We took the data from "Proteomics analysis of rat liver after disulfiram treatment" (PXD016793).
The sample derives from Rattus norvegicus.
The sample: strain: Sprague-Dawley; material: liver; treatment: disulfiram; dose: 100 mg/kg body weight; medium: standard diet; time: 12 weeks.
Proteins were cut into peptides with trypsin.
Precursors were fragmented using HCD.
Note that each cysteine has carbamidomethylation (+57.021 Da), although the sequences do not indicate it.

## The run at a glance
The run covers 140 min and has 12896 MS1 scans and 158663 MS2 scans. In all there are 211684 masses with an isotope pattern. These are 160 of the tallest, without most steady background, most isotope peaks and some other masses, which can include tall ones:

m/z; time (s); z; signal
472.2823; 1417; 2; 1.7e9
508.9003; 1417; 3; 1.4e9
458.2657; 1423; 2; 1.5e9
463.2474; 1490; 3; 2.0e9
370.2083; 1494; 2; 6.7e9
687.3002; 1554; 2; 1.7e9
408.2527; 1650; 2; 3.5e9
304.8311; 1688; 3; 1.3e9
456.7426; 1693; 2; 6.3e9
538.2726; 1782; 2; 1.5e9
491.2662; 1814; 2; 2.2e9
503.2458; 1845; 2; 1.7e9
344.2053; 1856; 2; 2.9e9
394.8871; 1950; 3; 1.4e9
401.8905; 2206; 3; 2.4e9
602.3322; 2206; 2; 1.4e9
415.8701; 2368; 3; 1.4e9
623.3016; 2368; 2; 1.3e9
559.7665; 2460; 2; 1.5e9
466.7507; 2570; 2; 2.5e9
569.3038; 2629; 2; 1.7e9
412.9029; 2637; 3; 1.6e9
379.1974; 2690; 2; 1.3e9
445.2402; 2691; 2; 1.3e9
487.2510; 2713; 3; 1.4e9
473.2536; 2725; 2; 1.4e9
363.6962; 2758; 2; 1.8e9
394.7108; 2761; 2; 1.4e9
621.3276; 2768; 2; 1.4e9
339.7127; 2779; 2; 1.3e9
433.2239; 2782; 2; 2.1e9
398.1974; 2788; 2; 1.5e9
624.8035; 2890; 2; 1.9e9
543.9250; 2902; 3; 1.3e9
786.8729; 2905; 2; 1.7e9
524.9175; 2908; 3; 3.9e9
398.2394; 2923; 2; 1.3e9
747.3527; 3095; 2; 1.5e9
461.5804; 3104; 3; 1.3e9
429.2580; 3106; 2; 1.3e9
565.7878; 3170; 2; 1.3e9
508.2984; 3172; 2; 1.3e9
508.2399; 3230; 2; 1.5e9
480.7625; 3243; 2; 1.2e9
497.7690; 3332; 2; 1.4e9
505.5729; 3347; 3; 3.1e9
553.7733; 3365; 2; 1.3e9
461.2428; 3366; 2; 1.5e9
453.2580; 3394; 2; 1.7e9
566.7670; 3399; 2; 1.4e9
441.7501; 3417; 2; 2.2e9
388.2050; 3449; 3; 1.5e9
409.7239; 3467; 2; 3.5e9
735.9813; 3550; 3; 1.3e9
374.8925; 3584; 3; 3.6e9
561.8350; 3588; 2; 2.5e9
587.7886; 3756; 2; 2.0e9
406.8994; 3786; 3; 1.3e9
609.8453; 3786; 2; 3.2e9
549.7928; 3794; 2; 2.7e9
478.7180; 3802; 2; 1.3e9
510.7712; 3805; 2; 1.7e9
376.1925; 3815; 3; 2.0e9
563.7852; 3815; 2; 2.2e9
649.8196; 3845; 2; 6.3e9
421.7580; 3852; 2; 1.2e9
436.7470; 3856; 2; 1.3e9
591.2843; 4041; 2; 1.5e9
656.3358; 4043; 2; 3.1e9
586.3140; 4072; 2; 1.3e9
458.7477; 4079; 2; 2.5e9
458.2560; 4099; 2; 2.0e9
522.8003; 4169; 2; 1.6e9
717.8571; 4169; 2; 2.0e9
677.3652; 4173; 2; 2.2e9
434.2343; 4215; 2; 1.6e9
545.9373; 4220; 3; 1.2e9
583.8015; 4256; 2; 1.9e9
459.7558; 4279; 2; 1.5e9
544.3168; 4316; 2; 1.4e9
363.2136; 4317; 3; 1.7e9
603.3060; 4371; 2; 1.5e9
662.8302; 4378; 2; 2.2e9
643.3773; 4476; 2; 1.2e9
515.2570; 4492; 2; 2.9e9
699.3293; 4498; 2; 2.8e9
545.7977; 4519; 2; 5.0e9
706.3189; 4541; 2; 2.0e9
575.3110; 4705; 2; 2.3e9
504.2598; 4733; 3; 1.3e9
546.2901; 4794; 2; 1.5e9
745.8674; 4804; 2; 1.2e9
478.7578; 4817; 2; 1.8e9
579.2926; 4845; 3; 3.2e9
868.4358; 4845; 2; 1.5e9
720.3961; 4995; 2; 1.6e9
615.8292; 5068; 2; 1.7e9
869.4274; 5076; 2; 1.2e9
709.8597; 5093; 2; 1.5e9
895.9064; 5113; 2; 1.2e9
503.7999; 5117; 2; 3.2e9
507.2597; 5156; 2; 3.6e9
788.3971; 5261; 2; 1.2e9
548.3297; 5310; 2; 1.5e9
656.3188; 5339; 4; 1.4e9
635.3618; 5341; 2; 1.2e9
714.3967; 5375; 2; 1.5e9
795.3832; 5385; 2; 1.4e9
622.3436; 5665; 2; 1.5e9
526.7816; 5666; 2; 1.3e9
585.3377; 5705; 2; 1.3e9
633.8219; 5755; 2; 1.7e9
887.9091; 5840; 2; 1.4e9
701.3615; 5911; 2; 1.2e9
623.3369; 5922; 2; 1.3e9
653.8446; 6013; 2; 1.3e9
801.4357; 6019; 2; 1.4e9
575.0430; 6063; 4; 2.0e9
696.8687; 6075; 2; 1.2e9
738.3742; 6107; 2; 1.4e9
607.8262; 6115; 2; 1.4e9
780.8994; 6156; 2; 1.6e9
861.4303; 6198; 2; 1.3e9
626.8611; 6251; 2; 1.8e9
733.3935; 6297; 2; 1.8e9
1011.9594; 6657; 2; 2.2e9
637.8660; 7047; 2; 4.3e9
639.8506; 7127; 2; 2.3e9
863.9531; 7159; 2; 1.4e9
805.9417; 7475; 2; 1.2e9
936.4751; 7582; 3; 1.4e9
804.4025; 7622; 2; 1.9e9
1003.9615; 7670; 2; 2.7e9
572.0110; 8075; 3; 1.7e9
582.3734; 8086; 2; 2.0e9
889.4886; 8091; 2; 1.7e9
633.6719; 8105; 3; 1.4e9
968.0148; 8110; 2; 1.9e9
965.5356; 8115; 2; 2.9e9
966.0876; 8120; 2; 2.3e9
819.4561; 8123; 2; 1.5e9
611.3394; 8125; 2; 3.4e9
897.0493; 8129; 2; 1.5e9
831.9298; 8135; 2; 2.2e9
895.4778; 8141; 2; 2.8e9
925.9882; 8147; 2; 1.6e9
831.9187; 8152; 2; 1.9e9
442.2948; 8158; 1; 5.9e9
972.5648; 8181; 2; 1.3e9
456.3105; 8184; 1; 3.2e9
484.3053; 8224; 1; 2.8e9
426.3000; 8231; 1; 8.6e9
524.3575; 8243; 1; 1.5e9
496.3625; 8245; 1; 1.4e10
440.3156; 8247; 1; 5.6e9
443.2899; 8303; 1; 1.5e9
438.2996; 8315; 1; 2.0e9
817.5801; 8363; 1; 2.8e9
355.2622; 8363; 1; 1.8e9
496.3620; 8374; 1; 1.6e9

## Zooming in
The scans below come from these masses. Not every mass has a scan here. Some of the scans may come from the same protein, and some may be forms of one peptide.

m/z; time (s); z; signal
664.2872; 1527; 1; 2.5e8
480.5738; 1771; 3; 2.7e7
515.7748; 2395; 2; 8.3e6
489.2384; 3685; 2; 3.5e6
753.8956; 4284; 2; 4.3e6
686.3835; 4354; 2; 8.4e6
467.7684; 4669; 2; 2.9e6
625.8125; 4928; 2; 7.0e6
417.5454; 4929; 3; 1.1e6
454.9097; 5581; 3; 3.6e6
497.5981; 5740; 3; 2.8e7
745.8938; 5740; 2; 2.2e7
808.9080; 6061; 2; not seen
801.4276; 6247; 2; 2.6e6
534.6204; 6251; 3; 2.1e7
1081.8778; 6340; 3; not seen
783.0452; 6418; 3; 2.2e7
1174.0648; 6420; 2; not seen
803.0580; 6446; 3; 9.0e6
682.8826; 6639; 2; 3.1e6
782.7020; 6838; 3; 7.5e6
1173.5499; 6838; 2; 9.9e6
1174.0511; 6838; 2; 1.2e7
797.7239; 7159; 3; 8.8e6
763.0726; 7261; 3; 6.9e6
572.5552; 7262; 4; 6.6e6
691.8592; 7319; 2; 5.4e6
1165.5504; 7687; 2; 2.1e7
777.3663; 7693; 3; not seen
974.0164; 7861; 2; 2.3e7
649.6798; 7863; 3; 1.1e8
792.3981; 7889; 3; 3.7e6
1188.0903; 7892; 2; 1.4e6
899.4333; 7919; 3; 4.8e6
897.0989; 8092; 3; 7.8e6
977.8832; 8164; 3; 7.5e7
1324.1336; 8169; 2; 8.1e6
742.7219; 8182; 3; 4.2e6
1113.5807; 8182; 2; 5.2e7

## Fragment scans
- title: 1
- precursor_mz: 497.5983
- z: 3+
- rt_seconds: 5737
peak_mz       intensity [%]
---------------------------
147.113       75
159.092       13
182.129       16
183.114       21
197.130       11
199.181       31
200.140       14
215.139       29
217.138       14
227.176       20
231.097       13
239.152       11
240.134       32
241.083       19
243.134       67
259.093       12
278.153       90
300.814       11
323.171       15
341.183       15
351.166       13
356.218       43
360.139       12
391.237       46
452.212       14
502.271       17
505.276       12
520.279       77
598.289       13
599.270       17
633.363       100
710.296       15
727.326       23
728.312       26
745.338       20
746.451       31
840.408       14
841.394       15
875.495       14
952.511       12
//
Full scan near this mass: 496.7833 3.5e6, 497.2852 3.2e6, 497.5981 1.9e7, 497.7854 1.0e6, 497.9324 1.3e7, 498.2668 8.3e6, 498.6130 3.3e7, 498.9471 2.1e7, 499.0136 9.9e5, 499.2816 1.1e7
Possible peptides:
1) QKTEEELLEIMK	99%
Protein: Liver carboxylesterase 1F (Ces1f, Q64573)
Labelled peaks: 633.363 (y5) | 278.153 (y2) | 520.279 (y4) | 147.113 (y1) | 243.134 (EL internal) | 391.237 (y3) | 356.218 (ELL internal) | 240.134 (b2-NH3) | 199.181 (LL-CO internal) | 746.451 (y6) | 215.139 (EL-CO internal) | 728.312 (b6-NH3) | 727.326 (b6-H2O) | 745.338 (b6) | 227.176 (LL internal) | 241.083 (EE-H2O internal) | 599.270 (b5-NH3) | 502.271 (y4-H2O) | 341.183 (b3-NH3) | 841.394 (b7-NH3) | 840.408 (b7-H2O) | 875.495 (y7) | 231.097 (TE internal) | 598.289 (b5-H2O) | 360.139 (TEE internal) | 259.093 (EE internal) | 239.152 (b2-H2O)

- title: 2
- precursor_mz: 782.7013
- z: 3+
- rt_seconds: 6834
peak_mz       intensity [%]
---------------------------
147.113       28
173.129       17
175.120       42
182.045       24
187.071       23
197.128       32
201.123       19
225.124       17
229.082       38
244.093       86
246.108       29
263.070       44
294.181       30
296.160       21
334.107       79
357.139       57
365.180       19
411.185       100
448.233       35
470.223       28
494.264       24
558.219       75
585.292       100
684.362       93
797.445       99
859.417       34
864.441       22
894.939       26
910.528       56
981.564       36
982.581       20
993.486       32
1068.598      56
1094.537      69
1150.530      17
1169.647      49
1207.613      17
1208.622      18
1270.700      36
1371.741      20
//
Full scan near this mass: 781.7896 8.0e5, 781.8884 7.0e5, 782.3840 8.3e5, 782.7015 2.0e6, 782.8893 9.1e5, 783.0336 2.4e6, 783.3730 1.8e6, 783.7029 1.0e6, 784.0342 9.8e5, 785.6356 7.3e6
Possible peptides:
1) [Gln->pyro-Glu]-QIADM[Oxidation]AGCETTTSAIIVHCLR	99%
Protein: Liver carboxylesterase 1F (Ces1f, Q64573)
Labelled peaks: 411.185 (b4) | 585.292 (y4) | 797.445 (y6) | 684.362 (y5) | 334.107 (ADM[Oxidation] internal) | 558.219 (b5) | 910.528 (y7) | 1068.598 (y9) | 1169.647 (y10) | 263.070 (DM[Oxidation] internal) | 175.120 (y1) | 981.564 (y8) | 1270.700 (y11) | 448.233 (y3) | 859.417 (y15^2) | 197.128 (a2) | 894.939 (y16^2) | 187.071 (AD internal) | 296.160 (b3) | 1371.741 (y12) | 225.124 (b2)

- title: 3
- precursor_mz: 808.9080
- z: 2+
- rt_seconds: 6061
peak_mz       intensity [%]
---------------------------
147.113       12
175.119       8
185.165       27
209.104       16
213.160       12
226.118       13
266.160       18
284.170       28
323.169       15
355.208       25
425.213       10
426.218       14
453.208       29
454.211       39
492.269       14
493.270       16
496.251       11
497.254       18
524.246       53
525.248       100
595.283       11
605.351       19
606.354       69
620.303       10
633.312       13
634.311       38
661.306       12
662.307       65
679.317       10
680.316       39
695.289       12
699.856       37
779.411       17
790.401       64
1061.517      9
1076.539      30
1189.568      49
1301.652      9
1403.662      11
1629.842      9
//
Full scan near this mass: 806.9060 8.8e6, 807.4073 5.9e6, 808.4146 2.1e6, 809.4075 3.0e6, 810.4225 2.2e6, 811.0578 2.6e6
Possible peptides:
1) FAPPQPAEPW[Oxidation]SFVK	30%
2) FAPPQPAEP[Oxidation]WSFVK	10%
3) something else	60%
Same sequence; the site is what is uncertain.
Protein: Liver carboxylesterase 1F (Ces1f, Q64573) (or a close relative), if the peptide is right
Labelled peaks for the leading candidate: 524.246 (b5-NH3) | 699.856 (y12^2) | 1076.539 (y9) | 779.411 (y6) | 147.113 (y1) | 1301.652 (y11)

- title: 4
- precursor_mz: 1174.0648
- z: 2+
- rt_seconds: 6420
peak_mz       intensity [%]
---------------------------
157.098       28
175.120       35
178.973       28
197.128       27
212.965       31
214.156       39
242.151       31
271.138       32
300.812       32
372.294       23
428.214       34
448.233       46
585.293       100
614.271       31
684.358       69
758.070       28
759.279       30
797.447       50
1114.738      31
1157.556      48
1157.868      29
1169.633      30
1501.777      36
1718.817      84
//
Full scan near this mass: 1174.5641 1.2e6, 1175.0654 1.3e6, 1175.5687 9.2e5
Against scan 2, the neutral mass is about 1.03 Da heavier. Shared peaks include scan 2's y1, y3, y4, y5, y6 and y10.
Possible peptides:
1) QIADMAGCETTTSAIIVHCLR	90%
Protein: Liver carboxylesterase 1F (Ces1f, Q64573)
Labelled peaks: 585.293 (y4) | 684.358 (y5) | 797.447 (y6) | 448.233 (y3) | 214.156 (a2) | 175.120 (y1) | 428.214 (b4) | 242.151 (b2) | 1169.633 (y10)

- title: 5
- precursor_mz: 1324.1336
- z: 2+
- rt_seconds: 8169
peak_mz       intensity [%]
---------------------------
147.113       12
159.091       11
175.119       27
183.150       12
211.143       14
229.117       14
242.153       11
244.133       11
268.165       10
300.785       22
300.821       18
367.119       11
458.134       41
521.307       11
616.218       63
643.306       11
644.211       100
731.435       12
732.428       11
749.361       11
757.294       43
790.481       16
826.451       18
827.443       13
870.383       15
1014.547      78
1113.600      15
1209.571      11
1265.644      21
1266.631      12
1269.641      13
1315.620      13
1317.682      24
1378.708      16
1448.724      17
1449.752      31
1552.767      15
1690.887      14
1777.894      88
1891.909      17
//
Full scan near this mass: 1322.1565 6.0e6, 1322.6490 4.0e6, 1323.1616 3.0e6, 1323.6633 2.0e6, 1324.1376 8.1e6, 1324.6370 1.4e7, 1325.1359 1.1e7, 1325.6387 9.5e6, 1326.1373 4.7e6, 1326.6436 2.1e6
Possible peptides:
1) [Gln->pyro-Glu]-QECGWLLPTMMGFVPADVELDKK	90%
Protein: Liver carboxylesterase 1F (Ces1f, Q64573)
Labelled peaks: 644.211 (b5) | 1777.894 (y16) | 1014.547 (y9) | 616.218 (a5) | 757.294 (b6) | 458.134 (b4) | 1317.682 (y12) | 1448.724 (y13) | 870.383 (b7) | 1113.600 (y10) | 211.143 (LP internal) | 229.117 (VE internal) | 1315.620 (precursor-NH3^2) | 147.113 (y1) | 731.435 (y6) | 183.150 (LP-CO internal) | 159.091 (immonium W) | 268.165 (VPA internal)

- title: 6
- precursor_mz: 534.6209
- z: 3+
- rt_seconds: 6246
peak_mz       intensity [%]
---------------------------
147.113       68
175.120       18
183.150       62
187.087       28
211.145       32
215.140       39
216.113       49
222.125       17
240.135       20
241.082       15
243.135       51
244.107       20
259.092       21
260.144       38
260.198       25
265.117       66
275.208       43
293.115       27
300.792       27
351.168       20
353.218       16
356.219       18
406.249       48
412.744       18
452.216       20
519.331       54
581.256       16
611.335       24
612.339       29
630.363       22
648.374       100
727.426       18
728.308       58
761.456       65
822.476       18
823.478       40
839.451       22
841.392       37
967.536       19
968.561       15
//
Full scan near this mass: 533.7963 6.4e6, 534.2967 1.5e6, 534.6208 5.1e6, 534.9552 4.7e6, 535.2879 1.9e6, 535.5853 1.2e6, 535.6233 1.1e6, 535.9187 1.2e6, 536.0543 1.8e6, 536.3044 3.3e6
Possible peptides:
1) [Gln->pyro-Glu]-QKTEEELLEIMKK	99%
Protein: Liver carboxylesterase 1F (Ces1f, Q64573)
Labelled peaks: 648.374 (y5) | 147.113 (y1) | 761.456 (y6) | 728.308 (b6) | 519.331 (y4) | 243.135 (EL internal) | 406.249 (y3) | 275.208 (y2) | 215.140 (EL-CO internal) | 260.144 (MK internal) | 841.392 (b7) | 630.363 (y5-H2O) | 259.092 (EE internal) | 240.135 (b2) | 452.216 (b4-H2O) | 356.219 (ELL internal) | 222.125 (b2-H2O) | 581.256 (b5-H2O) | 241.082 (EE-H2O internal)

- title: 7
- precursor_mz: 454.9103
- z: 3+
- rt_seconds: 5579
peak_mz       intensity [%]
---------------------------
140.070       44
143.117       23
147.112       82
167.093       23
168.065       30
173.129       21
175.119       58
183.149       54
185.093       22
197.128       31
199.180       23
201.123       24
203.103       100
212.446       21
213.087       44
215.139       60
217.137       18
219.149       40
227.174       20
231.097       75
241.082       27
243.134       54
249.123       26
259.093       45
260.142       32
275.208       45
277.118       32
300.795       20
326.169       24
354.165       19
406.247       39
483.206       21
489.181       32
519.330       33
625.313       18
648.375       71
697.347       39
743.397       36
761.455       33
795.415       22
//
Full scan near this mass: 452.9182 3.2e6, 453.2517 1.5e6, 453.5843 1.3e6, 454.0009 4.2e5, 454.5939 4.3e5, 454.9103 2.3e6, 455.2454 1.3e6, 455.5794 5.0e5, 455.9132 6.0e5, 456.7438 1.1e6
Compared with scan 6, this peptide measures about 239.13 Da lighter. Recurring here: that scan's y1, y2, y3, y4, y5 and y6. Shifted by that mass: scan 6's b6 to 489.181 (b4 here).
Possible peptides:
1) TEEELLEIMKK	99%
Protein: Liver carboxylesterase 1F (Ces1f, Q64573)
Labelled peaks: 203.103 (a2) | 147.112 (y1) | 231.097 (b2) | 648.375 (y5) | 215.139 (EL-CO internal) | 243.134 (EL internal) | 275.208 (y2) | 259.093 (EE internal) | 213.087 (b2-H2O) | 406.247 (y3) | 519.330 (y4) | 761.455 (y6) | 489.181 (b4) | 260.142 (MK internal) | 241.082 (EE-H2O internal) | 199.180 (LL-CO internal) | 227.174 (LL internal)

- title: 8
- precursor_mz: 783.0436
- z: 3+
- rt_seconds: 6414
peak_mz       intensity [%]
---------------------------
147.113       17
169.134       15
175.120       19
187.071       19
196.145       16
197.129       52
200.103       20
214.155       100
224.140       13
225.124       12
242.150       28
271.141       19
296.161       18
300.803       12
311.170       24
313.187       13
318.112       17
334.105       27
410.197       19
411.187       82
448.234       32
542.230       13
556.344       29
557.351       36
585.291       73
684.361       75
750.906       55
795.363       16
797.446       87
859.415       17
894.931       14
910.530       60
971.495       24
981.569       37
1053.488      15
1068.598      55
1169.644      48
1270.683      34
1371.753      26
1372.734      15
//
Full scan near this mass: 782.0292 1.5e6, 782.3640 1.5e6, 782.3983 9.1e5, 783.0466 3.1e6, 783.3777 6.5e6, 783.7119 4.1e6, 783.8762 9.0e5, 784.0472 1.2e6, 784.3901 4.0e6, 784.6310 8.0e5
Same neutral mass as scan 4, at another charge and at about the same time. Recurring here: scan 4's b2, y1, y3, y4, y5, y6 and y10.
Possible peptides:
1) QIADMAGCETTTSAIIVHCLR	99%
Protein: Liver carboxylesterase 1F (Ces1f, Q64573)
Labelled peaks: 214.155 (a2) | 797.446 (y6) | 411.187 (b4-NH3) | 684.361 (y5) | 585.291 (y4) | 910.530 (y7) | 1068.598 (y9) | 750.906 (y13^2) | 1169.644 (y10) | 981.569 (y8) | 1270.683 (y11) | 448.234 (y3) | 242.150 (b2) | 1371.753 (y12) | 175.120 (y1) | 187.071 (AD internal) | 410.197 (b4-H2O) | 296.161 (b3-NH3) | 859.415 (y15^2) | 318.112 (ADM internal) | 1053.488 (y19^2) | 894.931 (y16^2) | 224.140 (b2-H2O) | 542.230 (b5-NH3) | 313.187 (b3) | 225.124 (b2-NH3)

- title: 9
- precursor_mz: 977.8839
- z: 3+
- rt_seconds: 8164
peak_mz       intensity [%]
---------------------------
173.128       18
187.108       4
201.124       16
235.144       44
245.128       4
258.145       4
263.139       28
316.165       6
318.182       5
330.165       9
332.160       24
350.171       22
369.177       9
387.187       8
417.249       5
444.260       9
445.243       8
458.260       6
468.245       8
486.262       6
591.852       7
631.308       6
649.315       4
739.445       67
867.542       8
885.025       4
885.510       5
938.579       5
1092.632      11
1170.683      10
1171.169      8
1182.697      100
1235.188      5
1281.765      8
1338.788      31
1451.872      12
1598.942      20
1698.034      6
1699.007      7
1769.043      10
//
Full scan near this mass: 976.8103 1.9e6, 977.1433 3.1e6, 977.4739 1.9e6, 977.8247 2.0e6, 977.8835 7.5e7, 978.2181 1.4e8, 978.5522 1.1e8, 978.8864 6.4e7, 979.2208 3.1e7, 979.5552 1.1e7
Possible peptides:
1) YVSLEGVTQSVAVFLGVPFAKPPLGSLR	99%
Protein: Liver carboxylesterase 1F (Ces1f, Q64573)
Labelled peaks: 1182.697 (y11) | 739.445 (y7) | 235.144 (a2) | 1338.788 (y13) | 263.139 (b2) | 332.160 (b3-H2O) | 350.171 (b3) | 1598.942 (y15) | 173.128 (SL-CO internal) | 201.124 (SL internal) | 1451.872 (y14) | 1092.632 (y21^2) | 1769.043 (y17) | 1170.683 (y23^2) | 330.165 (SLE internal) | 444.260 (PFAK internal) | 445.243 (b4-H2O) | 867.542 (y8) | 387.187 (SLEG internal) | 1281.765 (y12) | 591.852 (y11^2) | 316.165 (PFA internal) | 631.308 (b6-H2O) | 417.249 (VAVF internal) | 938.579 (y9) | 318.182 (AVF internal) | 1235.188 (y24^2) | 258.145 (GVT internal) | 649.315 (b6) | 245.128 (b2-H2O) | 885.025 (y17^2) | 187.108 (VS internal)

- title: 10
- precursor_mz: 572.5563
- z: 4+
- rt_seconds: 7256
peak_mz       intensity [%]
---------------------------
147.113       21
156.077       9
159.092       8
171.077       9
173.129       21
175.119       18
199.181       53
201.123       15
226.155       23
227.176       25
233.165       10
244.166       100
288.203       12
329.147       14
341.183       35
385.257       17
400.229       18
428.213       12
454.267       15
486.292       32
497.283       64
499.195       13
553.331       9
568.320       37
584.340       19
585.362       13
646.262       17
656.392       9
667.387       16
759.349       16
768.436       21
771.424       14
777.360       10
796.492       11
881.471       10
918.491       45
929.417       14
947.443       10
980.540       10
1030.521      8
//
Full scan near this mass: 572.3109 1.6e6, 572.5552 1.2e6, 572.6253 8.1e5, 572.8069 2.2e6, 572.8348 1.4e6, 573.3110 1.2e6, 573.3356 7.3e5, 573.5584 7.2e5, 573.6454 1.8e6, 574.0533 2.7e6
Possible peptides:
1) ESYHFLSTVVDNVVLPKDPK	90%
Protein: Liver carboxylesterase 1F (Ces1f, Q64573)
Labelled peaks: 244.166 (y2) | 341.183 (y3-H2O) | 226.155 (y2-H2O) | 147.113 (y1) | 584.340 (y5) | 646.262 (b5-H2O) | 759.349 (b6-H2O) | 454.267 (LPKD internal) | 329.147 (VDN internal) | 499.195 (b4-H2O) | 428.213 (VVDN internal) | 796.492 (y7) | 777.360 (b6)

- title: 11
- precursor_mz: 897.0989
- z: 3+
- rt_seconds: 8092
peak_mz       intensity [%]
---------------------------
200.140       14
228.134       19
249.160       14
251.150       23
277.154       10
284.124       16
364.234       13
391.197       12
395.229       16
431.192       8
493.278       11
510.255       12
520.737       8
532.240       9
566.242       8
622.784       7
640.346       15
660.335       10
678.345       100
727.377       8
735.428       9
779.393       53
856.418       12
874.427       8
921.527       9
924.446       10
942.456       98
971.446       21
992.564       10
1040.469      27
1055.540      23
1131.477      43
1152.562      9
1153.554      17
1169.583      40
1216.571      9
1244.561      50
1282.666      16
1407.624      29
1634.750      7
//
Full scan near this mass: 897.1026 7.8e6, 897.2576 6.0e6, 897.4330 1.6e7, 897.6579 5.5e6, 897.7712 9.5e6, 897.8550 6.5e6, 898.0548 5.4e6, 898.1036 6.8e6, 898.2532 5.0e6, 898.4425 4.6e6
Possible peptides:
1) IHLEFSEDCLYLNIYTPADFTK	99%
Protein: Liver carboxylesterase 1F (Ces1f, Q64573)
Labelled peaks: 678.345 (y6) | 942.456 (y8) | 779.393 (y7) | 1244.561 (b10) | 1131.477 (b9) | 1169.583 (y10) | 1407.624 (b11) | 1055.540 (y9) | 251.150 (b2) | 971.446 (b8) | 228.134 (LN internal) | 284.124 (PAD internal) | 395.229 (y3) | 1282.666 (y11) | 640.346 (b5) | 249.160 (LY-CO internal) | 200.140 (LN-CO internal) | 364.234 (b3) | 510.255 (y4) | 391.197 (YLN internal) | 856.418 (b7) | 493.278 (b4) | 924.446 (y8-H2O) | 277.154 (LY internal) | 660.335 (y6-H2O) | 1216.571 (a10) | 1152.562 (y10-NH3) | 532.240 (PADFT internal) | 727.377 (b6) | 874.427 (b14^2) | 431.192 (PADF internal) | 566.242 (b9^2) | 1634.750 (b13) | 622.784 (b10^2)

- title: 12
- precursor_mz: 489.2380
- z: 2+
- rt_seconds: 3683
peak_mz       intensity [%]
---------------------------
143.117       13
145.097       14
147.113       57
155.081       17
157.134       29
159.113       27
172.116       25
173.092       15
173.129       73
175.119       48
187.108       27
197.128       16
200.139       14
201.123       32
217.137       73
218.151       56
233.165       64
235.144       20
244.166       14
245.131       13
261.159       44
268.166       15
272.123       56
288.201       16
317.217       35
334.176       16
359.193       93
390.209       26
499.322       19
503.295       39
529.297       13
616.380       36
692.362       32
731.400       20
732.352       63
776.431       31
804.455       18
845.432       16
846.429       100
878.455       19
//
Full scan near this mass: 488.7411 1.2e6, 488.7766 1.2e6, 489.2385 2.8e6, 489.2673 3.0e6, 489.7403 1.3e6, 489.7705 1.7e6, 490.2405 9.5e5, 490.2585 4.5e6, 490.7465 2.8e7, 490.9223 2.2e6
Possible peptides:
1) MN[Deamidated]DLLTNR	99%
Protein: Liver carboxylesterase 1F (Ces1f, Q64573) (or a close relative)
Labelled peaks: 846.429 (y7) | 175.119 (y1) | 503.295 (y4) | 616.380 (y5) | 390.209 (y3) | 731.400 (y6)

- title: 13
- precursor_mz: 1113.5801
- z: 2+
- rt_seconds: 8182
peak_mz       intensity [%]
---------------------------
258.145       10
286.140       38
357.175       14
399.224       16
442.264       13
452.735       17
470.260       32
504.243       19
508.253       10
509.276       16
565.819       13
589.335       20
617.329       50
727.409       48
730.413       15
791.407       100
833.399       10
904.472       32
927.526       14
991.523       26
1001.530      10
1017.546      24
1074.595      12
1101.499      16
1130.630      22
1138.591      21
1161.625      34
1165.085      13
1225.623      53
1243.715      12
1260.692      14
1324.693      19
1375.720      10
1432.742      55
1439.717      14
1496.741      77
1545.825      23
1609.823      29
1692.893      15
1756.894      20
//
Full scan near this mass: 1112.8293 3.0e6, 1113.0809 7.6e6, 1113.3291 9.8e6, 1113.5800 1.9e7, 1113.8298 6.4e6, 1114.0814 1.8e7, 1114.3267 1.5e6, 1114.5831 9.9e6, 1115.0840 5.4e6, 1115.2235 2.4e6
Possible peptides:
1) DGILAFIGDVSFSIPSVM[Oxidation]VSR	99%
Protein: Liver carboxylesterase 1F (Ces1f, Q64573)
Labelled peaks: 791.407 (y7) | 1496.741 (y14) | 1432.742 (y14-CH4SO) | 1225.623 (y11) | 617.329 (b6) | 727.409 (y7-CH4SO) | 286.140 (b3) | 1161.625 (y11-CH4SO) | 470.260 (b5) | 1609.823 (y15) | 991.523 (y9) | 1545.825 (y15-CH4SO) | 1138.591 (y10) | 1756.894 (y16) | 589.335 (a6) | 1324.693 (y12) | 399.224 (b4) | 1692.893 (y16-CH4SO) | 730.413 (b7) | 1439.717 (y13) | 927.526 (y9-CH4SO) | 1260.692 (y12-CH4SO) | 442.264 (a5) | 1074.595 (y10-CH4SO) | 1375.720 (y13-CH4SO) | 258.145 (a3) | 1001.530 (b10) | 508.253 (y4)

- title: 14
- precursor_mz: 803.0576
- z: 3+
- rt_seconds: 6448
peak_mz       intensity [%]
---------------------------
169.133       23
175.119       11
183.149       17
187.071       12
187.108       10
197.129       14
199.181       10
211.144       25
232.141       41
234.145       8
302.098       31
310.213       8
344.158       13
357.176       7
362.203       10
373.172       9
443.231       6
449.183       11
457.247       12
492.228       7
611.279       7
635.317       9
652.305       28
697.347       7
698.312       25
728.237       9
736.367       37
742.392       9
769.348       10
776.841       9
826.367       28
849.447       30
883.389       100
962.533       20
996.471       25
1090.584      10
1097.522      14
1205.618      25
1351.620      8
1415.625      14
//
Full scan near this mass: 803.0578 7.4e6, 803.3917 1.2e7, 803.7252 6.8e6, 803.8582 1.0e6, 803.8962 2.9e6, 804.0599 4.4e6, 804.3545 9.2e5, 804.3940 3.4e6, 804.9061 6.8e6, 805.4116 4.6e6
Possible peptides:
1) LPVM[Oxidation]VWIHGGGM[Oxidation]TLGGASTYDGR	99%
Protein: Liver carboxylesterase 1F (Ces1f, Q64573)
Labelled peaks: 883.389 (y9) | 232.141 (y2) | 826.367 (y8) | 698.312 (y6) | 211.144 (b2) | 996.471 (y10) | 169.133 (PV-CO internal) | 183.149 (a2) | 1097.522 (y11) | 1415.625 (y15) | 197.129 (PV internal) | 457.247 (b4) | 175.119 (y1) | 769.348 (y7) | 776.841 (y16^2) | 742.392 (b6) | 1351.620 (y15-CH4SO) | 310.213 (b3) | 611.279 (y5) | 697.347 (b13-H2O^2) | 443.231 (PVM[Oxidation]V internal)

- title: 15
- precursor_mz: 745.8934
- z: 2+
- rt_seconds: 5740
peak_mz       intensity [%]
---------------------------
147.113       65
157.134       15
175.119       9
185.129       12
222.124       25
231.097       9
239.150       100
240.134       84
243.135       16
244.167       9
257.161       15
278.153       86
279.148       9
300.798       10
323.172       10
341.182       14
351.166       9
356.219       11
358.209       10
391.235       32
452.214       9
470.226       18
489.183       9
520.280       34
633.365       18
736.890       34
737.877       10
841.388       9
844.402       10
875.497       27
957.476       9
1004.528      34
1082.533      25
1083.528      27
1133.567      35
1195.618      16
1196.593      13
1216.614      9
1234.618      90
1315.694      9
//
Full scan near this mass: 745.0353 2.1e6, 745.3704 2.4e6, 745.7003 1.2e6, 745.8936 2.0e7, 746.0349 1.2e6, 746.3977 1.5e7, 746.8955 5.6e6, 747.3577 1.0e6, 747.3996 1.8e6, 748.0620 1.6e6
The same neutral mass as scan 1, in a different charge state and at about the same time. The peaks in common include that scan's y1, y2, y3, y4, y5 and y7.
Possible peptides:
1) QKTEEELLEIMK	99%
Protein: Liver carboxylesterase 1F (Ces1f, Q64573)
Labelled peaks: 239.150 (b2-H2O) | 1234.618 (y10) | 278.153 (y2) | 240.134 (b2-NH3) | 147.113 (y1) | 1133.567 (y9) | 1004.528 (y8) | 736.890 (precursor-H2O^2) | 520.280 (y4) | 391.235 (y3) | 875.497 (y7) | 1083.528 (b9-NH3) | 1082.533 (b9-H2O) | 470.226 (b4-NH3) | 633.365 (y5) | 1195.618 (b10-H2O) | 243.135 (EL internal) | 257.161 (b2) | 341.182 (b3-NH3) | 1196.593 (b10-NH3) | 356.219 (ELL internal) | 358.209 (b3) | 231.097 (TE internal) | 489.183 (TEEE internal) | 1216.614 (y10-H2O) | 841.388 (b7-NH3)

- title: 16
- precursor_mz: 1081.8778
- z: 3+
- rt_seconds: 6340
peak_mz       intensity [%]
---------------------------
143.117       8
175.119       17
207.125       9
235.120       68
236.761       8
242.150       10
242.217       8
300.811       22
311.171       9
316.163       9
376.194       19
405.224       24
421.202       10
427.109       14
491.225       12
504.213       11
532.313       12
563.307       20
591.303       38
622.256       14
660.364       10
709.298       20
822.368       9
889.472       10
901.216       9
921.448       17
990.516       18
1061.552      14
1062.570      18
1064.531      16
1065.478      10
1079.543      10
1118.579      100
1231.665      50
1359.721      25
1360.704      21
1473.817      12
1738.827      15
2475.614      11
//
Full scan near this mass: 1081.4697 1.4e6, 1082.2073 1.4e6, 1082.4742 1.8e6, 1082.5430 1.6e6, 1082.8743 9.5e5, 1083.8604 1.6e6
Possible peptides:
1) GLPHWPQYDQKEEYLQIGATTQQSQGLK	90%
Protein: a variant or close relative of Liver carboxylesterase 1F (Ces1f, Q64573)
Labelled peaks: 1118.579 (y11) | 235.120 (PH internal) | 1231.665 (y12) | 591.303 (b5) | 1359.721 (y13) | 405.224 (b4) | 563.307 (a5) | 990.516 (y9) | 1061.552 (y10) | 532.313 (y5) | 242.150 (LQ internal) | 660.364 (y6) | 889.472 (y8) | 207.125 (PH-CO internal) | 143.117 (a2)

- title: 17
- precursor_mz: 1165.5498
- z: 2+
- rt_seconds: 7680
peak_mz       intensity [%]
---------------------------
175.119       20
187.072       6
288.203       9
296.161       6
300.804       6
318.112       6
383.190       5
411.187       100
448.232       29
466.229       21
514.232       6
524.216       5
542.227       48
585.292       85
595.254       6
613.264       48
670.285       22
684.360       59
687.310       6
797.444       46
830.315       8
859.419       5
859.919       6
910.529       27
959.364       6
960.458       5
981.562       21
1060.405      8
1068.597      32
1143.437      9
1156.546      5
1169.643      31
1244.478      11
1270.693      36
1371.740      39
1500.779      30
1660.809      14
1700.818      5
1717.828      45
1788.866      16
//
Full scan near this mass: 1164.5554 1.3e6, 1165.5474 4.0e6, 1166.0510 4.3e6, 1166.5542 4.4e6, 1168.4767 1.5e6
Against scan 2, this peptide measures about 16.00 Da lighter. The peaks in common include scan 2's y6, y7, y8, y9, y10, y11, y12 and y15^2. Moved by the same mass: that scan's b5 to 542.227.
Possible peptides:
1) [Gln->pyro-Glu]-QIADMAGCETTTSAIIVHCLR	99%
Protein: Liver carboxylesterase 1F (Ces1f, Q64573)
Labelled peaks: 411.187 (b4) | 585.292 (y4) | 684.360 (y5) | 613.264 (b6) | 542.227 (b5) | 797.444 (y6) | 1717.828 (y15) | 1371.740 (y12) | 1270.693 (y11) | 1068.597 (y9) | 1169.643 (y10) | 1500.779 (y13) | 448.232 (y3) | 910.529 (y7) | 670.285 (b7) | 981.562 (y8) | 175.119 (y1) | 1788.866 (y16) | 1660.809 (y14) | 288.203 (y2) | 1143.437 (b11-H2O) | 830.315 (b8) | 1060.405 (b10) | 595.254 (b6-H2O) | 296.161 (b3) | 859.919 (y15^2 M+1) | 959.364 (b9) | 318.112 (ADM internal) | 187.072 (AD internal) | 514.232 (a5) | 1156.546 (precursor-H2O^2) | 524.216 (b5-H2O) | 1700.818 (y15-NH3) | 383.190 (a4) | 859.419 (y15^2) | 960.458 (y17^2)

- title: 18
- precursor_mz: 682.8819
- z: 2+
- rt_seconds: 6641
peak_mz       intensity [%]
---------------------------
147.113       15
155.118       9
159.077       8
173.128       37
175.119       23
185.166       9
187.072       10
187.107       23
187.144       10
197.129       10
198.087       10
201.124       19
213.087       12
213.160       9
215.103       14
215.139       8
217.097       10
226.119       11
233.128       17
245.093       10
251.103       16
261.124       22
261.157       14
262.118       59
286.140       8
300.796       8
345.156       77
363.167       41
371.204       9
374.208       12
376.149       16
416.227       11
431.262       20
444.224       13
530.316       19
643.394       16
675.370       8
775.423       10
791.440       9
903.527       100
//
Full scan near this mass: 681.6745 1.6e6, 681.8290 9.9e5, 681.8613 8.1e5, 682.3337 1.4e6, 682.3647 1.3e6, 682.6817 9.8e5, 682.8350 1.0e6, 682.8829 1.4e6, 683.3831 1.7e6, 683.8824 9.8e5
Possible peptides:
1) FNTVPYIVGINK	99%
Protein: Liver carboxylesterase 1F (Ces1f, Q64573) (or a close relative)
Labelled peaks: 903.527 (y8) | 345.156 (b3-H2O) | 262.118 (b2) | 363.167 (b3) | 173.128 (TV-CO internal) | 261.124 (PY internal) | 431.262 (y4) | 201.124 (TV internal) | 233.128 (PY-CO internal) | 147.113 (y1) | 261.157 (y2) | 444.224 (b4-H2O) | 374.208 (PYI internal) | 245.093 (b2-NH3) | 197.129 (VP internal) | 213.160 (IV internal) | 185.166 (IV-CO internal)

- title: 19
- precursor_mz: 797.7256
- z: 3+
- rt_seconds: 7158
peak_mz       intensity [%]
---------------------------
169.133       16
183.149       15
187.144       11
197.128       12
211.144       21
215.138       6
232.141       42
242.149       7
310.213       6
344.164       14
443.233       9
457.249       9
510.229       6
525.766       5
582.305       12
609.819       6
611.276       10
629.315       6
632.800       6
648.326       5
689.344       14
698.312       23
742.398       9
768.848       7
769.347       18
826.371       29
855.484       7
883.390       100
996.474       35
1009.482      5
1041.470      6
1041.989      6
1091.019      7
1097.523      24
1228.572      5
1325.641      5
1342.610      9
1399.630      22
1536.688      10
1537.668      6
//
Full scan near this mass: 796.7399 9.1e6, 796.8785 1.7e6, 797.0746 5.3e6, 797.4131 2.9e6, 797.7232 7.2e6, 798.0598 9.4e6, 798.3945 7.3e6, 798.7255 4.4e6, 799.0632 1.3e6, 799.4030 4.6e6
Against scan 14, the neutral mass is about 16.00 Da lighter. Shared peaks include that scan's y2, y5, y6, y7, y8, y9, y10 and y11. Moved by the same mass, divided by the ion's charge: that scan's y15 to 1399.630, y16^2 to 768.848.
Possible peptides:
1) LPVM[Oxidation]VWIHGGGMTLGGASTYDGR	99%
Protein: Liver carboxylesterase 1F (Ces1f, Q64573)
Labelled peaks: 883.390 (y9) | 232.141 (y2) | 996.474 (y10) | 826.371 (y8) | 1097.523 (y11) | 698.312 (y6) | 1399.630 (y15) | 211.144 (b2) | 769.347 (y7) | 169.133 (PV-CO internal) | 183.149 (a2) | 689.344 (b13-H2O^2) | 344.164 (PVM[Oxidation] internal) | 197.128 (PV internal) | 582.305 (b11^2) | 187.144 (TL-CO internal) | 611.276 (y5) | 1536.688 (y16) | 742.398 (b6) | 457.249 (b4) | 443.233 (PVM[Oxidation]V internal) | 1342.610 (y14) | 768.848 (y16^2) | 855.484 (b7) | 1091.019 (y21^2) | 310.213 (b3) | 215.138 (TL internal) | 510.229 (y4) | 629.315 (PVM[Oxidation]VW internal) | 1228.572 (y12)

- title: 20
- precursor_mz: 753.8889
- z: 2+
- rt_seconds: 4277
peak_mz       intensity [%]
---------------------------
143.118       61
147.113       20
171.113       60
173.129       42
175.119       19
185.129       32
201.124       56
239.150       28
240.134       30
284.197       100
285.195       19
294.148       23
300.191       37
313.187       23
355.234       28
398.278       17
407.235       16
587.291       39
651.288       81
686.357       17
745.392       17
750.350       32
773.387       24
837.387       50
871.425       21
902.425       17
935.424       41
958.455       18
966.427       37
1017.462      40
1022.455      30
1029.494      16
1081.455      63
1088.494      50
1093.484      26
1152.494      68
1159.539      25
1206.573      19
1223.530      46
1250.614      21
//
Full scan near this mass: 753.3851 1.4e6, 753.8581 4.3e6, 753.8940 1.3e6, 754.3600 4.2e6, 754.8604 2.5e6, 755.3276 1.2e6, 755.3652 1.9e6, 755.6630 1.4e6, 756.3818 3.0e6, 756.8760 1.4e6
Relative to scan 1, the neutral mass is about 15.99 Da heavier. Recurring here: that scan's y1. Moved by the same mass: scan 1's y2 to 294.148, y3 to 407.235.
Possible peptides:
1) QKTEEELLEIM[Oxidation]K	85%
2) something else	15%
Protein: Liver carboxylesterase 1F (Ces1f, Q64573)
Labelled peaks: 240.134 (b2-NH3) | 239.150 (b2-H2O) | 294.148 (y2) | 1250.614 (y10) | 147.113 (y1) | 407.235 (y3)
Likely also present: GILAADESVGTM[Oxidation]GNR/2 at m/z 753.86, with 171.113 (b2) | 175.119 (y1) | 284.197 (b3) | 355.234 (b4) | 651.288 (y6) | 837.387 (y8) | 966.427 (y9) | 1081.455 (y10) | 1152.494 (y11) | 1223.530 (y12)

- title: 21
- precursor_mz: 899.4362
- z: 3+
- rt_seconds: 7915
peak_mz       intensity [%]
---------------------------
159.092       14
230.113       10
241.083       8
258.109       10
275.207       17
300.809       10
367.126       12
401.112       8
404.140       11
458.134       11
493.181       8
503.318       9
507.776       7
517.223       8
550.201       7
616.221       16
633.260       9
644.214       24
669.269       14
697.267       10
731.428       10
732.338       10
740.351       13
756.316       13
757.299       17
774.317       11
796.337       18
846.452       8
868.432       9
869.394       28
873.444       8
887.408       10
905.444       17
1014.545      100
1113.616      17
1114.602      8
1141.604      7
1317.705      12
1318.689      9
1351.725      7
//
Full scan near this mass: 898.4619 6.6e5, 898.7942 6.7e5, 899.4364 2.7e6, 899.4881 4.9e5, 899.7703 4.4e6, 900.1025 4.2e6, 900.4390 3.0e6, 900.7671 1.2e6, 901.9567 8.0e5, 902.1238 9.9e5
Against scan 5, the neutral mass is about 49.03 Da heavier. Recurring here: scan 5's y6, y9, y10 and y12.
Possible peptides:
1) QECGWLLPTM[Oxidation]M[Oxidation]GFVPADVELDKK	90%
Protein: Liver carboxylesterase 1F (Ces1f, Q64573)
Labelled peaks: 1014.545 (y9) | 869.394 (b7-H2O) | 644.214 (b5-NH3) | 1113.616 (y10) | 905.444 (y16^2) | 275.207 (y2) | 757.299 (b6-NH3) | 159.092 (immonium W) | 756.316 (b6-H2O) | 1317.705 (y12) | 404.140 (CGW internal) | 774.317 (b6) | 458.134 (b4-NH3) | 887.408 (b7) | 731.428 (y6) | 697.267 (PTM[Oxidation]M[Oxidation]GF internal) | 230.113 (a2) | 258.109 (b2) | 503.318 (y4) | 493.181 (PTM[Oxidation]M[Oxidation] internal) | 873.444 (y16-CH4SO^2) | 517.223 (CGWL internal) | 846.452 (y7) | 401.112 (b3-NH3) | 241.083 (b2-NH3) | 507.776 (y9^2) | 550.201 (PTM[Oxidation]M[Oxidation]G internal)

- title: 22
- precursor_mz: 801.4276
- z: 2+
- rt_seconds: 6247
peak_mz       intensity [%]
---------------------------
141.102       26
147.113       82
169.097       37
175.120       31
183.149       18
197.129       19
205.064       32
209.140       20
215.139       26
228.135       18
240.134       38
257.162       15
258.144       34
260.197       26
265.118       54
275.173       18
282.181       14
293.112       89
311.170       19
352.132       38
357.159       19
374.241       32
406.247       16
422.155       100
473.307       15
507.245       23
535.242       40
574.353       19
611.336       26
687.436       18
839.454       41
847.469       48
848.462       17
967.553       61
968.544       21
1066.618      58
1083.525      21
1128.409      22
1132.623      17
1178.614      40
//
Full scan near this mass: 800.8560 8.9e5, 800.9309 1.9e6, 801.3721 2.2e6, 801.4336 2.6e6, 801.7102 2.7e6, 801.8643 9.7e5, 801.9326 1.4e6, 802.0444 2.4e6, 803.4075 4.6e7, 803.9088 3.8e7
Possible peptides:
1) YEEIVKEVSTYIK picked at isotope +1	90%
Labelled peaks: 422.155 (b3) | 293.112 (b2) | 147.113 (y1) | 967.553 (y8) | 1066.618 (y9) | 265.118 (a2) | 839.454 (y7) | 535.242 (b4) | 1178.614 (b10) | 240.134 (KE-H2O internal) | 258.144 (KE internal) | 611.336 (y5) | 260.197 (y2) | 507.245 (a4)
Likely also present: M[Oxidation]GFCTDREDINSLCLTVVQK/3 at m/z 801.38, with 205.064 (b2) | 275.173 (y2) | 352.132 (b3) | 374.241 (y3) | 473.307 (y4) | 574.353 (y5) | 687.436 (y6) | 847.469 (y7) | 1128.409 (b9)

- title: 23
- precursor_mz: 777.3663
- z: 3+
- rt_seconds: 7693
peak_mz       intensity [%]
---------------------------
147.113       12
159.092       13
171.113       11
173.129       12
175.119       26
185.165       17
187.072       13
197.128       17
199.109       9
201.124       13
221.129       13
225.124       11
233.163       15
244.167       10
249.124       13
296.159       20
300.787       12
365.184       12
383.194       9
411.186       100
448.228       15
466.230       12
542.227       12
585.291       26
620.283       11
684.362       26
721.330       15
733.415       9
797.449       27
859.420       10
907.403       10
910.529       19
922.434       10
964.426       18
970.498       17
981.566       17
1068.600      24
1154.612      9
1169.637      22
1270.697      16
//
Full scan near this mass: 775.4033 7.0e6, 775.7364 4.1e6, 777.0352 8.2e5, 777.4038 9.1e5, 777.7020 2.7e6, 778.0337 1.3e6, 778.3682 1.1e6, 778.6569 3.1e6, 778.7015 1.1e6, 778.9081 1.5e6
Same neutral mass as scan 17, in a different charge state and at about the same time. Recurring here: that scan's y5, y6, y7, y8, y9, y10, y11 and y15^2.
Possible peptides:
1) [Gln->pyro-Glu]-QIADMAGCETTTSAIIVHCLR	99%
Protein: Liver carboxylesterase 1F (Ces1f, Q64573)
Labelled peaks: 411.186 (b4) | 797.449 (y6) | 585.291 (y4) | 684.362 (y5) | 175.119 (y1) | 1068.600 (y9) | 1169.637 (y10) | 296.159 (b3) | 910.529 (y7) | 197.128 (a2) | 981.566 (y8) | 1270.697 (y11) | 448.228 (y3) | 187.072 (AD internal) | 542.227 (b5) | 225.124 (b2) | 859.420 (y15^2) | 383.194 (a4)

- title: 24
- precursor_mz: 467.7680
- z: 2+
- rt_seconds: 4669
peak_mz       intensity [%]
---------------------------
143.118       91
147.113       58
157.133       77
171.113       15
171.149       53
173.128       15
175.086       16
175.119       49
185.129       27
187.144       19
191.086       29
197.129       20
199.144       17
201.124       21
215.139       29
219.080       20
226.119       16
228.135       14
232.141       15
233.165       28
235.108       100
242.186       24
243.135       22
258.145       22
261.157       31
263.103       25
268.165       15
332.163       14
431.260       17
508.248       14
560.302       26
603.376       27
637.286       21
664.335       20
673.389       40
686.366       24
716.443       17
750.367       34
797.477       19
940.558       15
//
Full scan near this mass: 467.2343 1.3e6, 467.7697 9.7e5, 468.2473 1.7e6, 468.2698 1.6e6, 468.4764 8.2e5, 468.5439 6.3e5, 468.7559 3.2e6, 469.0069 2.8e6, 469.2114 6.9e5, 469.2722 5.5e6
Possible peptides:
1) M[Oxidation]AITLLEK	90%
Protein: Liver carboxylesterase 1F (Ces1f, Q64573)
Labelled peaks: 147.113 (y1) | 191.086 (a2) | 603.376 (y5) | 258.145 (y2-H2O) | 219.080 (b2) | 268.165 (b3-CH4SO) | 332.163 (b3)

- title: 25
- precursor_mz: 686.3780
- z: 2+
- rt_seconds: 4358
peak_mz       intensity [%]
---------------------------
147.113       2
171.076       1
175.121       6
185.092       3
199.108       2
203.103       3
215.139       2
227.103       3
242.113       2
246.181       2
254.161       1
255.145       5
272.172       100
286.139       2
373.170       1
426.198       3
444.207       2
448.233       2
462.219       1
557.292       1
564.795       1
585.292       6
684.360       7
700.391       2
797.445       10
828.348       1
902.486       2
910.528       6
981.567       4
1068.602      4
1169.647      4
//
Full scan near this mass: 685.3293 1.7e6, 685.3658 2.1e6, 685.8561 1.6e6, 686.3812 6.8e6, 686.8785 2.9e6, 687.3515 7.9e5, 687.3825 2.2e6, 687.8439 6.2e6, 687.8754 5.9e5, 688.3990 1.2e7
Compared with scan 8, this peptide measures about 975.37 Da lighter. Recurring here: that scan's y3, y4, y5, y6, y7, y8, y9 and y10.
Possible peptides:
1) TTTSAIIVHCLR	99%
Protein: Liver carboxylesterase 1F (Ces1f, Q64573) (or a close relative)
Labelled peaks: 797.445 (y6) | 684.360 (y5) | 910.528 (y7) | 175.121 (y1) | 585.292 (y4) | 1068.602 (y9) | 981.567 (y8) | 1169.647 (y10) | 185.092 (b2-H2O) | 203.103 (b2) | 444.207 (b5-H2O) | 286.139 (b3-H2O) | 448.233 (y3) | 462.219 (b5) | 557.292 (b6-H2O) | 373.170 (b4-H2O)

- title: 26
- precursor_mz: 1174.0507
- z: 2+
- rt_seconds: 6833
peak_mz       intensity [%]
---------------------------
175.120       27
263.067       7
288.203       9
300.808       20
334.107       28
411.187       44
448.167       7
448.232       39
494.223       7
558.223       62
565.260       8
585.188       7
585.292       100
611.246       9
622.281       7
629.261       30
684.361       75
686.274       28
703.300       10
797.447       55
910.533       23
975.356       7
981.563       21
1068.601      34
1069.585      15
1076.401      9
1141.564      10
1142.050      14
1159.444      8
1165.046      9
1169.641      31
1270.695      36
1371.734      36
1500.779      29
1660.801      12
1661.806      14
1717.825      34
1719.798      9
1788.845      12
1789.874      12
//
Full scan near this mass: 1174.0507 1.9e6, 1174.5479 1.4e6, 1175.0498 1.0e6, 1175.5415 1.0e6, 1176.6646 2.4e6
The same neutral mass as scan 8, at another charge, but 7 min later. Shared peaks include that scan's y5, y6, y7, y8, y9, y10, y11 and y12.
Possible peptides:
1) QIADMAGCETTTSAIIVHCLR	90%
Protein: Liver carboxylesterase 1F (Ces1f, Q64573)
Labelled peaks: 585.292 (y4) | 684.361 (y5) | 797.447 (y6) | 411.187 (b4-NH3) | 448.232 (y3) | 1270.695 (y11) | 1371.734 (y12) | 1717.825 (y15) | 1068.601 (y9) | 1169.641 (y10) | 1500.779 (y13) | 175.120 (y1) | 910.533 (y7) | 981.563 (y8) | 1661.806 (y14 M+1) | 1660.801 (y14) | 1788.845 (y16) | 288.203 (y2) | 1165.046 (precursor-H2O^2)

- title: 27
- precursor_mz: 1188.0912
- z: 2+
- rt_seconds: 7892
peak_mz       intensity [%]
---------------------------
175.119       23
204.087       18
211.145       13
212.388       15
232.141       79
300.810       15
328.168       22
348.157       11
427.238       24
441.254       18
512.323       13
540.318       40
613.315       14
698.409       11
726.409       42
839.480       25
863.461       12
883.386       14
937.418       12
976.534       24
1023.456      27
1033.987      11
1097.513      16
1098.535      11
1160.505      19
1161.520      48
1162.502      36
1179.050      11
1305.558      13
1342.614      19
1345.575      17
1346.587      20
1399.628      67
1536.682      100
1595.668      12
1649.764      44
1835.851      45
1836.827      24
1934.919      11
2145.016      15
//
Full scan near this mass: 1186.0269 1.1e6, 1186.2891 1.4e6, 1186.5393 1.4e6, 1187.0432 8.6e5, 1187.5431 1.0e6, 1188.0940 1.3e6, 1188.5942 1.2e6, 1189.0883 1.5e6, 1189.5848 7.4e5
Relative to scan 19, this peptide measures about 15.99 Da lighter. The peaks in common include scan 19's b2, y2, y9, y11, y14, y15 and y16. Shifted by that mass: that scan's b4 to 441.254, b6 to 726.409, b7 to 839.480.
Possible peptides:
1) LPVMVWIHGGGMTLGGASTYDGR	99%
Protein: Liver carboxylesterase 1F (Ces1f, Q64573)
Labelled peaks: 1536.682 (y16) | 232.141 (y2) | 1399.628 (y15) | 1835.851 (y18) | 1649.764 (y17) | 726.409 (b6) | 540.318 (b5) | 839.480 (b7) | 976.534 (b8) | 427.238 (PVMV internal) | 175.119 (y1) | 328.168 (PVM internal) | 1342.614 (y14) | 441.254 (b4) | 1097.513 (y11) | 613.315 (PVMVW internal) | 883.386 (y9) | 512.323 (a5) | 211.145 (b2) | 1934.919 (y19) | 698.409 (a6)

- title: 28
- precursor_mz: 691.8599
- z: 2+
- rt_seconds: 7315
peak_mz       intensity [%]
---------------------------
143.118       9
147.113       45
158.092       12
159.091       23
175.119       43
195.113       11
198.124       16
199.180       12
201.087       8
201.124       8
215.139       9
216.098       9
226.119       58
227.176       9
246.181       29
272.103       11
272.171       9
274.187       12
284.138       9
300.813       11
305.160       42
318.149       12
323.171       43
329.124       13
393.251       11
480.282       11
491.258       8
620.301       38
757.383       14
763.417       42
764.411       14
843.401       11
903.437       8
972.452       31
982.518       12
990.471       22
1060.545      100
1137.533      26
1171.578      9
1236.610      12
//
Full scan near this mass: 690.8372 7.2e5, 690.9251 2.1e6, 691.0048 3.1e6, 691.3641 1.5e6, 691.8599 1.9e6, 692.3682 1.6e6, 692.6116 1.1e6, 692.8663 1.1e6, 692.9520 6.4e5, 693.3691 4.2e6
Possible peptides:
1) PPQPAEPWSFVK	99%
Protein: Liver carboxylesterase 1F (Ces1f, Q64573) (or a close relative)
Labelled peaks: 1060.545 (y9) | 226.119 (PQ internal) | 147.113 (y1) | 323.171 (b3) | 305.160 (b3-H2O) | 763.417 (y6) | 620.301 (b6) | 972.452 (b9-H2O) | 246.181 (y2) | 1137.533 (b10) | 159.091 (immonium W) | 990.471 (b9) | 198.124 (PQ-CO internal) | 1236.610 (b11) | 393.251 (y3) | 195.113 (b2) | 480.282 (y4) | 284.138 (PW internal) | 1171.578 (y10-NH3) | 903.437 (b8) | 201.087 (AE internal) | 491.258 (b5)

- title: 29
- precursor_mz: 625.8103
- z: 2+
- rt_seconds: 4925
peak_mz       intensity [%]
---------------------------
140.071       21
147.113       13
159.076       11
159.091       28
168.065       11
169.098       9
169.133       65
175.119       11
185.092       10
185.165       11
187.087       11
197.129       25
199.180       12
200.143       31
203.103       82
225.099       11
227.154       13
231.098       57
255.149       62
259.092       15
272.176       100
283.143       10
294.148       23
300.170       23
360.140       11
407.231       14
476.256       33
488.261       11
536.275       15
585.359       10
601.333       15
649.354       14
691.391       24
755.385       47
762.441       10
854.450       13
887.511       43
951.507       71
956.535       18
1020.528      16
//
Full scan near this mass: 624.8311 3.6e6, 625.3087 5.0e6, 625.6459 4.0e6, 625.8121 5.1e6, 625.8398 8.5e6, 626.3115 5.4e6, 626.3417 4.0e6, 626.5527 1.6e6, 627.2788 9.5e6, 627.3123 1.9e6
Relative to scan 20, this peptide measures about 256.16 Da lighter. Shared peaks include that scan's y1, y2 and y3.
Possible peptides:
1) TEEELLEIM[Oxidation]K	99%
Protein: Liver carboxylesterase 1F (Ces1f, Q64573)
Labelled peaks: 203.103 (a2) | 231.098 (b2) | 294.148 (y2) | 956.535 (y8-CH4SO) | 1020.528 (y8) | 536.275 (y4) | 407.231 (y3) | 649.354 (y5) | 147.113 (y1) | 360.140 (b3) | 762.441 (y6) | 585.359 (y5-CH4SO)

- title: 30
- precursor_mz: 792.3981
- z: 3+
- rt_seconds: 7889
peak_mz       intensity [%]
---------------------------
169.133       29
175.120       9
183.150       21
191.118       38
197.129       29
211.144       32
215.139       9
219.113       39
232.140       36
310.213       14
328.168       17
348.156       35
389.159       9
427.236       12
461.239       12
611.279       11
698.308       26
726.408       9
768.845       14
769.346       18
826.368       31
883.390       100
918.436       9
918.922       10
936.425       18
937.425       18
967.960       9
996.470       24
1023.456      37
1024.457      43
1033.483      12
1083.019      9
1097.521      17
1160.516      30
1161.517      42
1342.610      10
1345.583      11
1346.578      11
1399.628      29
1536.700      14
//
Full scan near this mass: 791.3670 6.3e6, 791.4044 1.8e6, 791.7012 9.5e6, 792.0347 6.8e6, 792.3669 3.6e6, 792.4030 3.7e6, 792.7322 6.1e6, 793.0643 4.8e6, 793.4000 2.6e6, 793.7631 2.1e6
Same neutral mass as scan 27, at another charge and at about the same time. The peaks in common include scan 27's b6, y1, y2, y9, y11, y14, y15 and y16.
Possible peptides:
1) LPVMVWIHGGGMTLGGASTYDGR	90%
Protein: Liver carboxylesterase 1F (Ces1f, Q64573)
Labelled peaks: 883.390 (y9) | 232.140 (y2) | 211.144 (b2) | 826.368 (y8) | 169.133 (PV-CO internal) | 197.129 (PV internal) | 1399.628 (y15) | 698.308 (y6) | 996.470 (y10) | 183.150 (a2) | 769.346 (y7) | 328.168 (PVM internal) | 1097.521 (y11) | 310.213 (b3) | 768.845 (y16^2) | 1536.700 (y16) | 427.236 (PVMV internal) | 1033.483 (y20^2) | 611.279 (y5) | 1342.610 (y14) | 215.139 (TL internal) | 918.436 (y18^2) | 175.120 (y1) | 726.408 (b6) | 967.960 (y19^2) | 1083.019 (y21^2)

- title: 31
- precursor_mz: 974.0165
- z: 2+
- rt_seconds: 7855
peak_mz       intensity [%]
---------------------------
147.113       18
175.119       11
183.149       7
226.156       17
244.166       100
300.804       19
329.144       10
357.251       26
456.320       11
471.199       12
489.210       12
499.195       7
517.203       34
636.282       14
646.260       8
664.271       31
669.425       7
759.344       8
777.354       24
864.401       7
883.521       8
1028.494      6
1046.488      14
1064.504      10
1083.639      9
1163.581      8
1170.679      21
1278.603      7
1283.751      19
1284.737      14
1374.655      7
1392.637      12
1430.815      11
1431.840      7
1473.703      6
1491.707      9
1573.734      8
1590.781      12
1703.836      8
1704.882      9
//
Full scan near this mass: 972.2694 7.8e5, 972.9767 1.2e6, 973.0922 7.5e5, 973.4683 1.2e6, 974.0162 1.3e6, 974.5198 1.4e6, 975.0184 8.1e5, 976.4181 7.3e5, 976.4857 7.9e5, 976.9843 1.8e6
Against scan 10, this peptide measures about 340.18 Da lighter. Recurring here: that scan's b6, y1 and y2. Shifted by that mass: that scan's y7 to 456.320 (y4 here).
Possible peptides:
1) ESYHFLSTVVDNVVLPK	99%
Protein: Liver carboxylesterase 1F (Ces1f, Q64573)
Labelled peaks: 244.166 (y2) | 517.203 (b4) | 664.271 (b5) | 357.251 (y3) | 777.354 (b6) | 1170.679 (y11) | 1283.751 (y12) | 147.113 (y1) | 226.156 (y2-H2O) | 1046.488 (b9-H2O) | 1590.781 (b14) | 489.210 (a4) | 1392.637 (b12) | 456.320 (y4) | 1430.815 (y13) | 1064.504 (b9) | 329.144 (VDN internal) | 1083.639 (y10) | 1491.707 (b13) | 1163.581 (b10) | 646.260 (b5-H2O) | 883.521 (y8) | 1703.836 (b15) | 759.344 (b6-H2O) | 1573.734 (b14-NH3) | 1374.655 (b12-H2O) | 864.401 (b7) | 499.195 (b4-H2O) | 669.425 (y6) | 1278.603 (b11) | 1473.703 (b13-H2O)

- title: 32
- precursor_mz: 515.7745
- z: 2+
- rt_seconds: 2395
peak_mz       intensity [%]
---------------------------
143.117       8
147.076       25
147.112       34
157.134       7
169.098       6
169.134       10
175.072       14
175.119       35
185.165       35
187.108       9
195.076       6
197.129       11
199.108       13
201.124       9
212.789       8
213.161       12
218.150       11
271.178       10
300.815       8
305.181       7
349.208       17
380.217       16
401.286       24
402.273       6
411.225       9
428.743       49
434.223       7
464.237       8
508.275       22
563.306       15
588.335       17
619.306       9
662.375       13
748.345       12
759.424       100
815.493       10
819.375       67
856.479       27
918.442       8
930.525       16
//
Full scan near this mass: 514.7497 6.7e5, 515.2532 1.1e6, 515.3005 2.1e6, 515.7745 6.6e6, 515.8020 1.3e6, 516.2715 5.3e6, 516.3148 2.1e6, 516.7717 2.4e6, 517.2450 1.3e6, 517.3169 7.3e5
Possible peptides:
1) SSPPVVDTTK	99%
Protein: Liver carboxylesterase 1F (Ces1f, Q64573) (or a close relative)
Labelled peaks: 759.424 (y7) | 428.743 (y8^2) | 147.112 (y1) | 856.479 (y8) | 147.076 (a2) | 508.275 (PPVVD internal) | 349.208 (y3) | 380.217 (y7^2) | 563.306 (y5) | 175.072 (b2) | 662.375 (y6) | 197.129 (PV internal) | 169.134 (PV-CO internal) | 411.225 (PVVD internal) | 464.237 (y4)

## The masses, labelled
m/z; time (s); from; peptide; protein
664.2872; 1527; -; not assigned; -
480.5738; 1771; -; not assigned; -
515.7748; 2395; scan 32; SSPPVVDTTK; Ces1f (or a close relative)
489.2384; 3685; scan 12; MN[Deamidated]DLLTNR; Ces1f (or a close relative)
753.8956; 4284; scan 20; QKTEEELLEIM[Oxidation]K; Ces1f
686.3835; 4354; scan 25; TTTSAIIVHCLR; Ces1f (or a close relative)
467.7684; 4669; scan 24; M[Oxidation]AITLLEK; Ces1f
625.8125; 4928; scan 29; TEEELLEIM[Oxidation]K; Ces1f
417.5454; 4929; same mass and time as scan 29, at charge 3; TEEELLEIM[Oxidation]K; Ces1f
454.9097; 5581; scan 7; TEEELLEIMKK; Ces1f
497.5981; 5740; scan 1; QKTEEELLEIMK; Ces1f
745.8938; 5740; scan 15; QKTEEELLEIMK; Ces1f
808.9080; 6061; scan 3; FAPPQPAEPW[Oxidation]SFVK (only a guess); Ces1f (or a close relative), if the peptide is right
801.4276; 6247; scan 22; YEEIVKEVSTYIK picked at isotope +1; -
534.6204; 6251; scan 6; [Gln->pyro-Glu]-QKTEEELLEIMKK; Ces1f
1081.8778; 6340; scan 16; GLPHWPQYDQKEEYLQIGATTQQSQGLK; a variant or close relative of Ces1f
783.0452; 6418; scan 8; QIADMAGCETTTSAIIVHCLR; Ces1f
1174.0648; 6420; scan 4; QIADMAGCETTTSAIIVHCLR; Ces1f
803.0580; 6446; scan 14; LPVM[Oxidation]VWIHGGGM[Oxidation]TLGGASTYDGR; Ces1f
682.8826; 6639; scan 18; FNTVPYIVGINK; Ces1f (or a close relative)
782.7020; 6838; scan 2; [Gln->pyro-Glu]-QIADM[Oxidation]AGCETTTSAIIVHCLR; Ces1f
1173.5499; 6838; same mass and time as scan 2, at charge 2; [Gln->pyro-Glu]-QIADM[Oxidation]AGCETTTSAIIVHCLR; Ces1f
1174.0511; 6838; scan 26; QIADMAGCETTTSAIIVHCLR; Ces1f
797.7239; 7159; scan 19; LPVM[Oxidation]VWIHGGGMTLGGASTYDGR; Ces1f
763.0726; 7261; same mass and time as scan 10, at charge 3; ESYHFLSTVVDNVVLPKDPK; Ces1f
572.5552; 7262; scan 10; ESYHFLSTVVDNVVLPKDPK; Ces1f
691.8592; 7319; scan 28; PPQPAEPWSFVK; Ces1f (or a close relative)
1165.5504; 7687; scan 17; [Gln->pyro-Glu]-QIADMAGCETTTSAIIVHCLR; Ces1f
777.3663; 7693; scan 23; [Gln->pyro-Glu]-QIADMAGCETTTSAIIVHCLR; Ces1f
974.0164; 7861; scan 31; ESYHFLSTVVDNVVLPK; Ces1f
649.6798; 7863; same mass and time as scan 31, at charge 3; ESYHFLSTVVDNVVLPK; Ces1f
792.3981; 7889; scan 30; LPVMVWIHGGGMTLGGASTYDGR; Ces1f
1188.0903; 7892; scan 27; LPVMVWIHGGGMTLGGASTYDGR; Ces1f
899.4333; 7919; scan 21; QECGWLLPTM[Oxidation]M[Oxidation]GFVPADVELDKK; Ces1f
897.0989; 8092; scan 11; IHLEFSEDCLYLNIYTPADFTK; Ces1f
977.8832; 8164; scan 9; YVSLEGVTQSVAVFLGVPFAKPPLGSLR; Ces1f
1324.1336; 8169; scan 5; [Gln->pyro-Glu]-QECGWLLPTMMGFVPADVELDKK; Ces1f
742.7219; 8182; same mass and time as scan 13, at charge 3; DGILAFIGDVSFSIPSVM[Oxidation]VSR; Ces1f
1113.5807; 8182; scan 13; DGILAFIGDVSFSIPSVM[Oxidation]VSR; Ces1f

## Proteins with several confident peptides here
- Scans 1, 2, 4, 5, 6, 7, 8, 9, 10, 11, 12, 13, 14, 15, 16, 17, 18, 19, 20, 21, 23, 24, 25, 26, 27, 28, 29, 30, 31 and 32: 19 peptides of Liver carboxylesterase 1F (Ces1f, Q64573) or of its close relatives. Scan 3 may belong here too.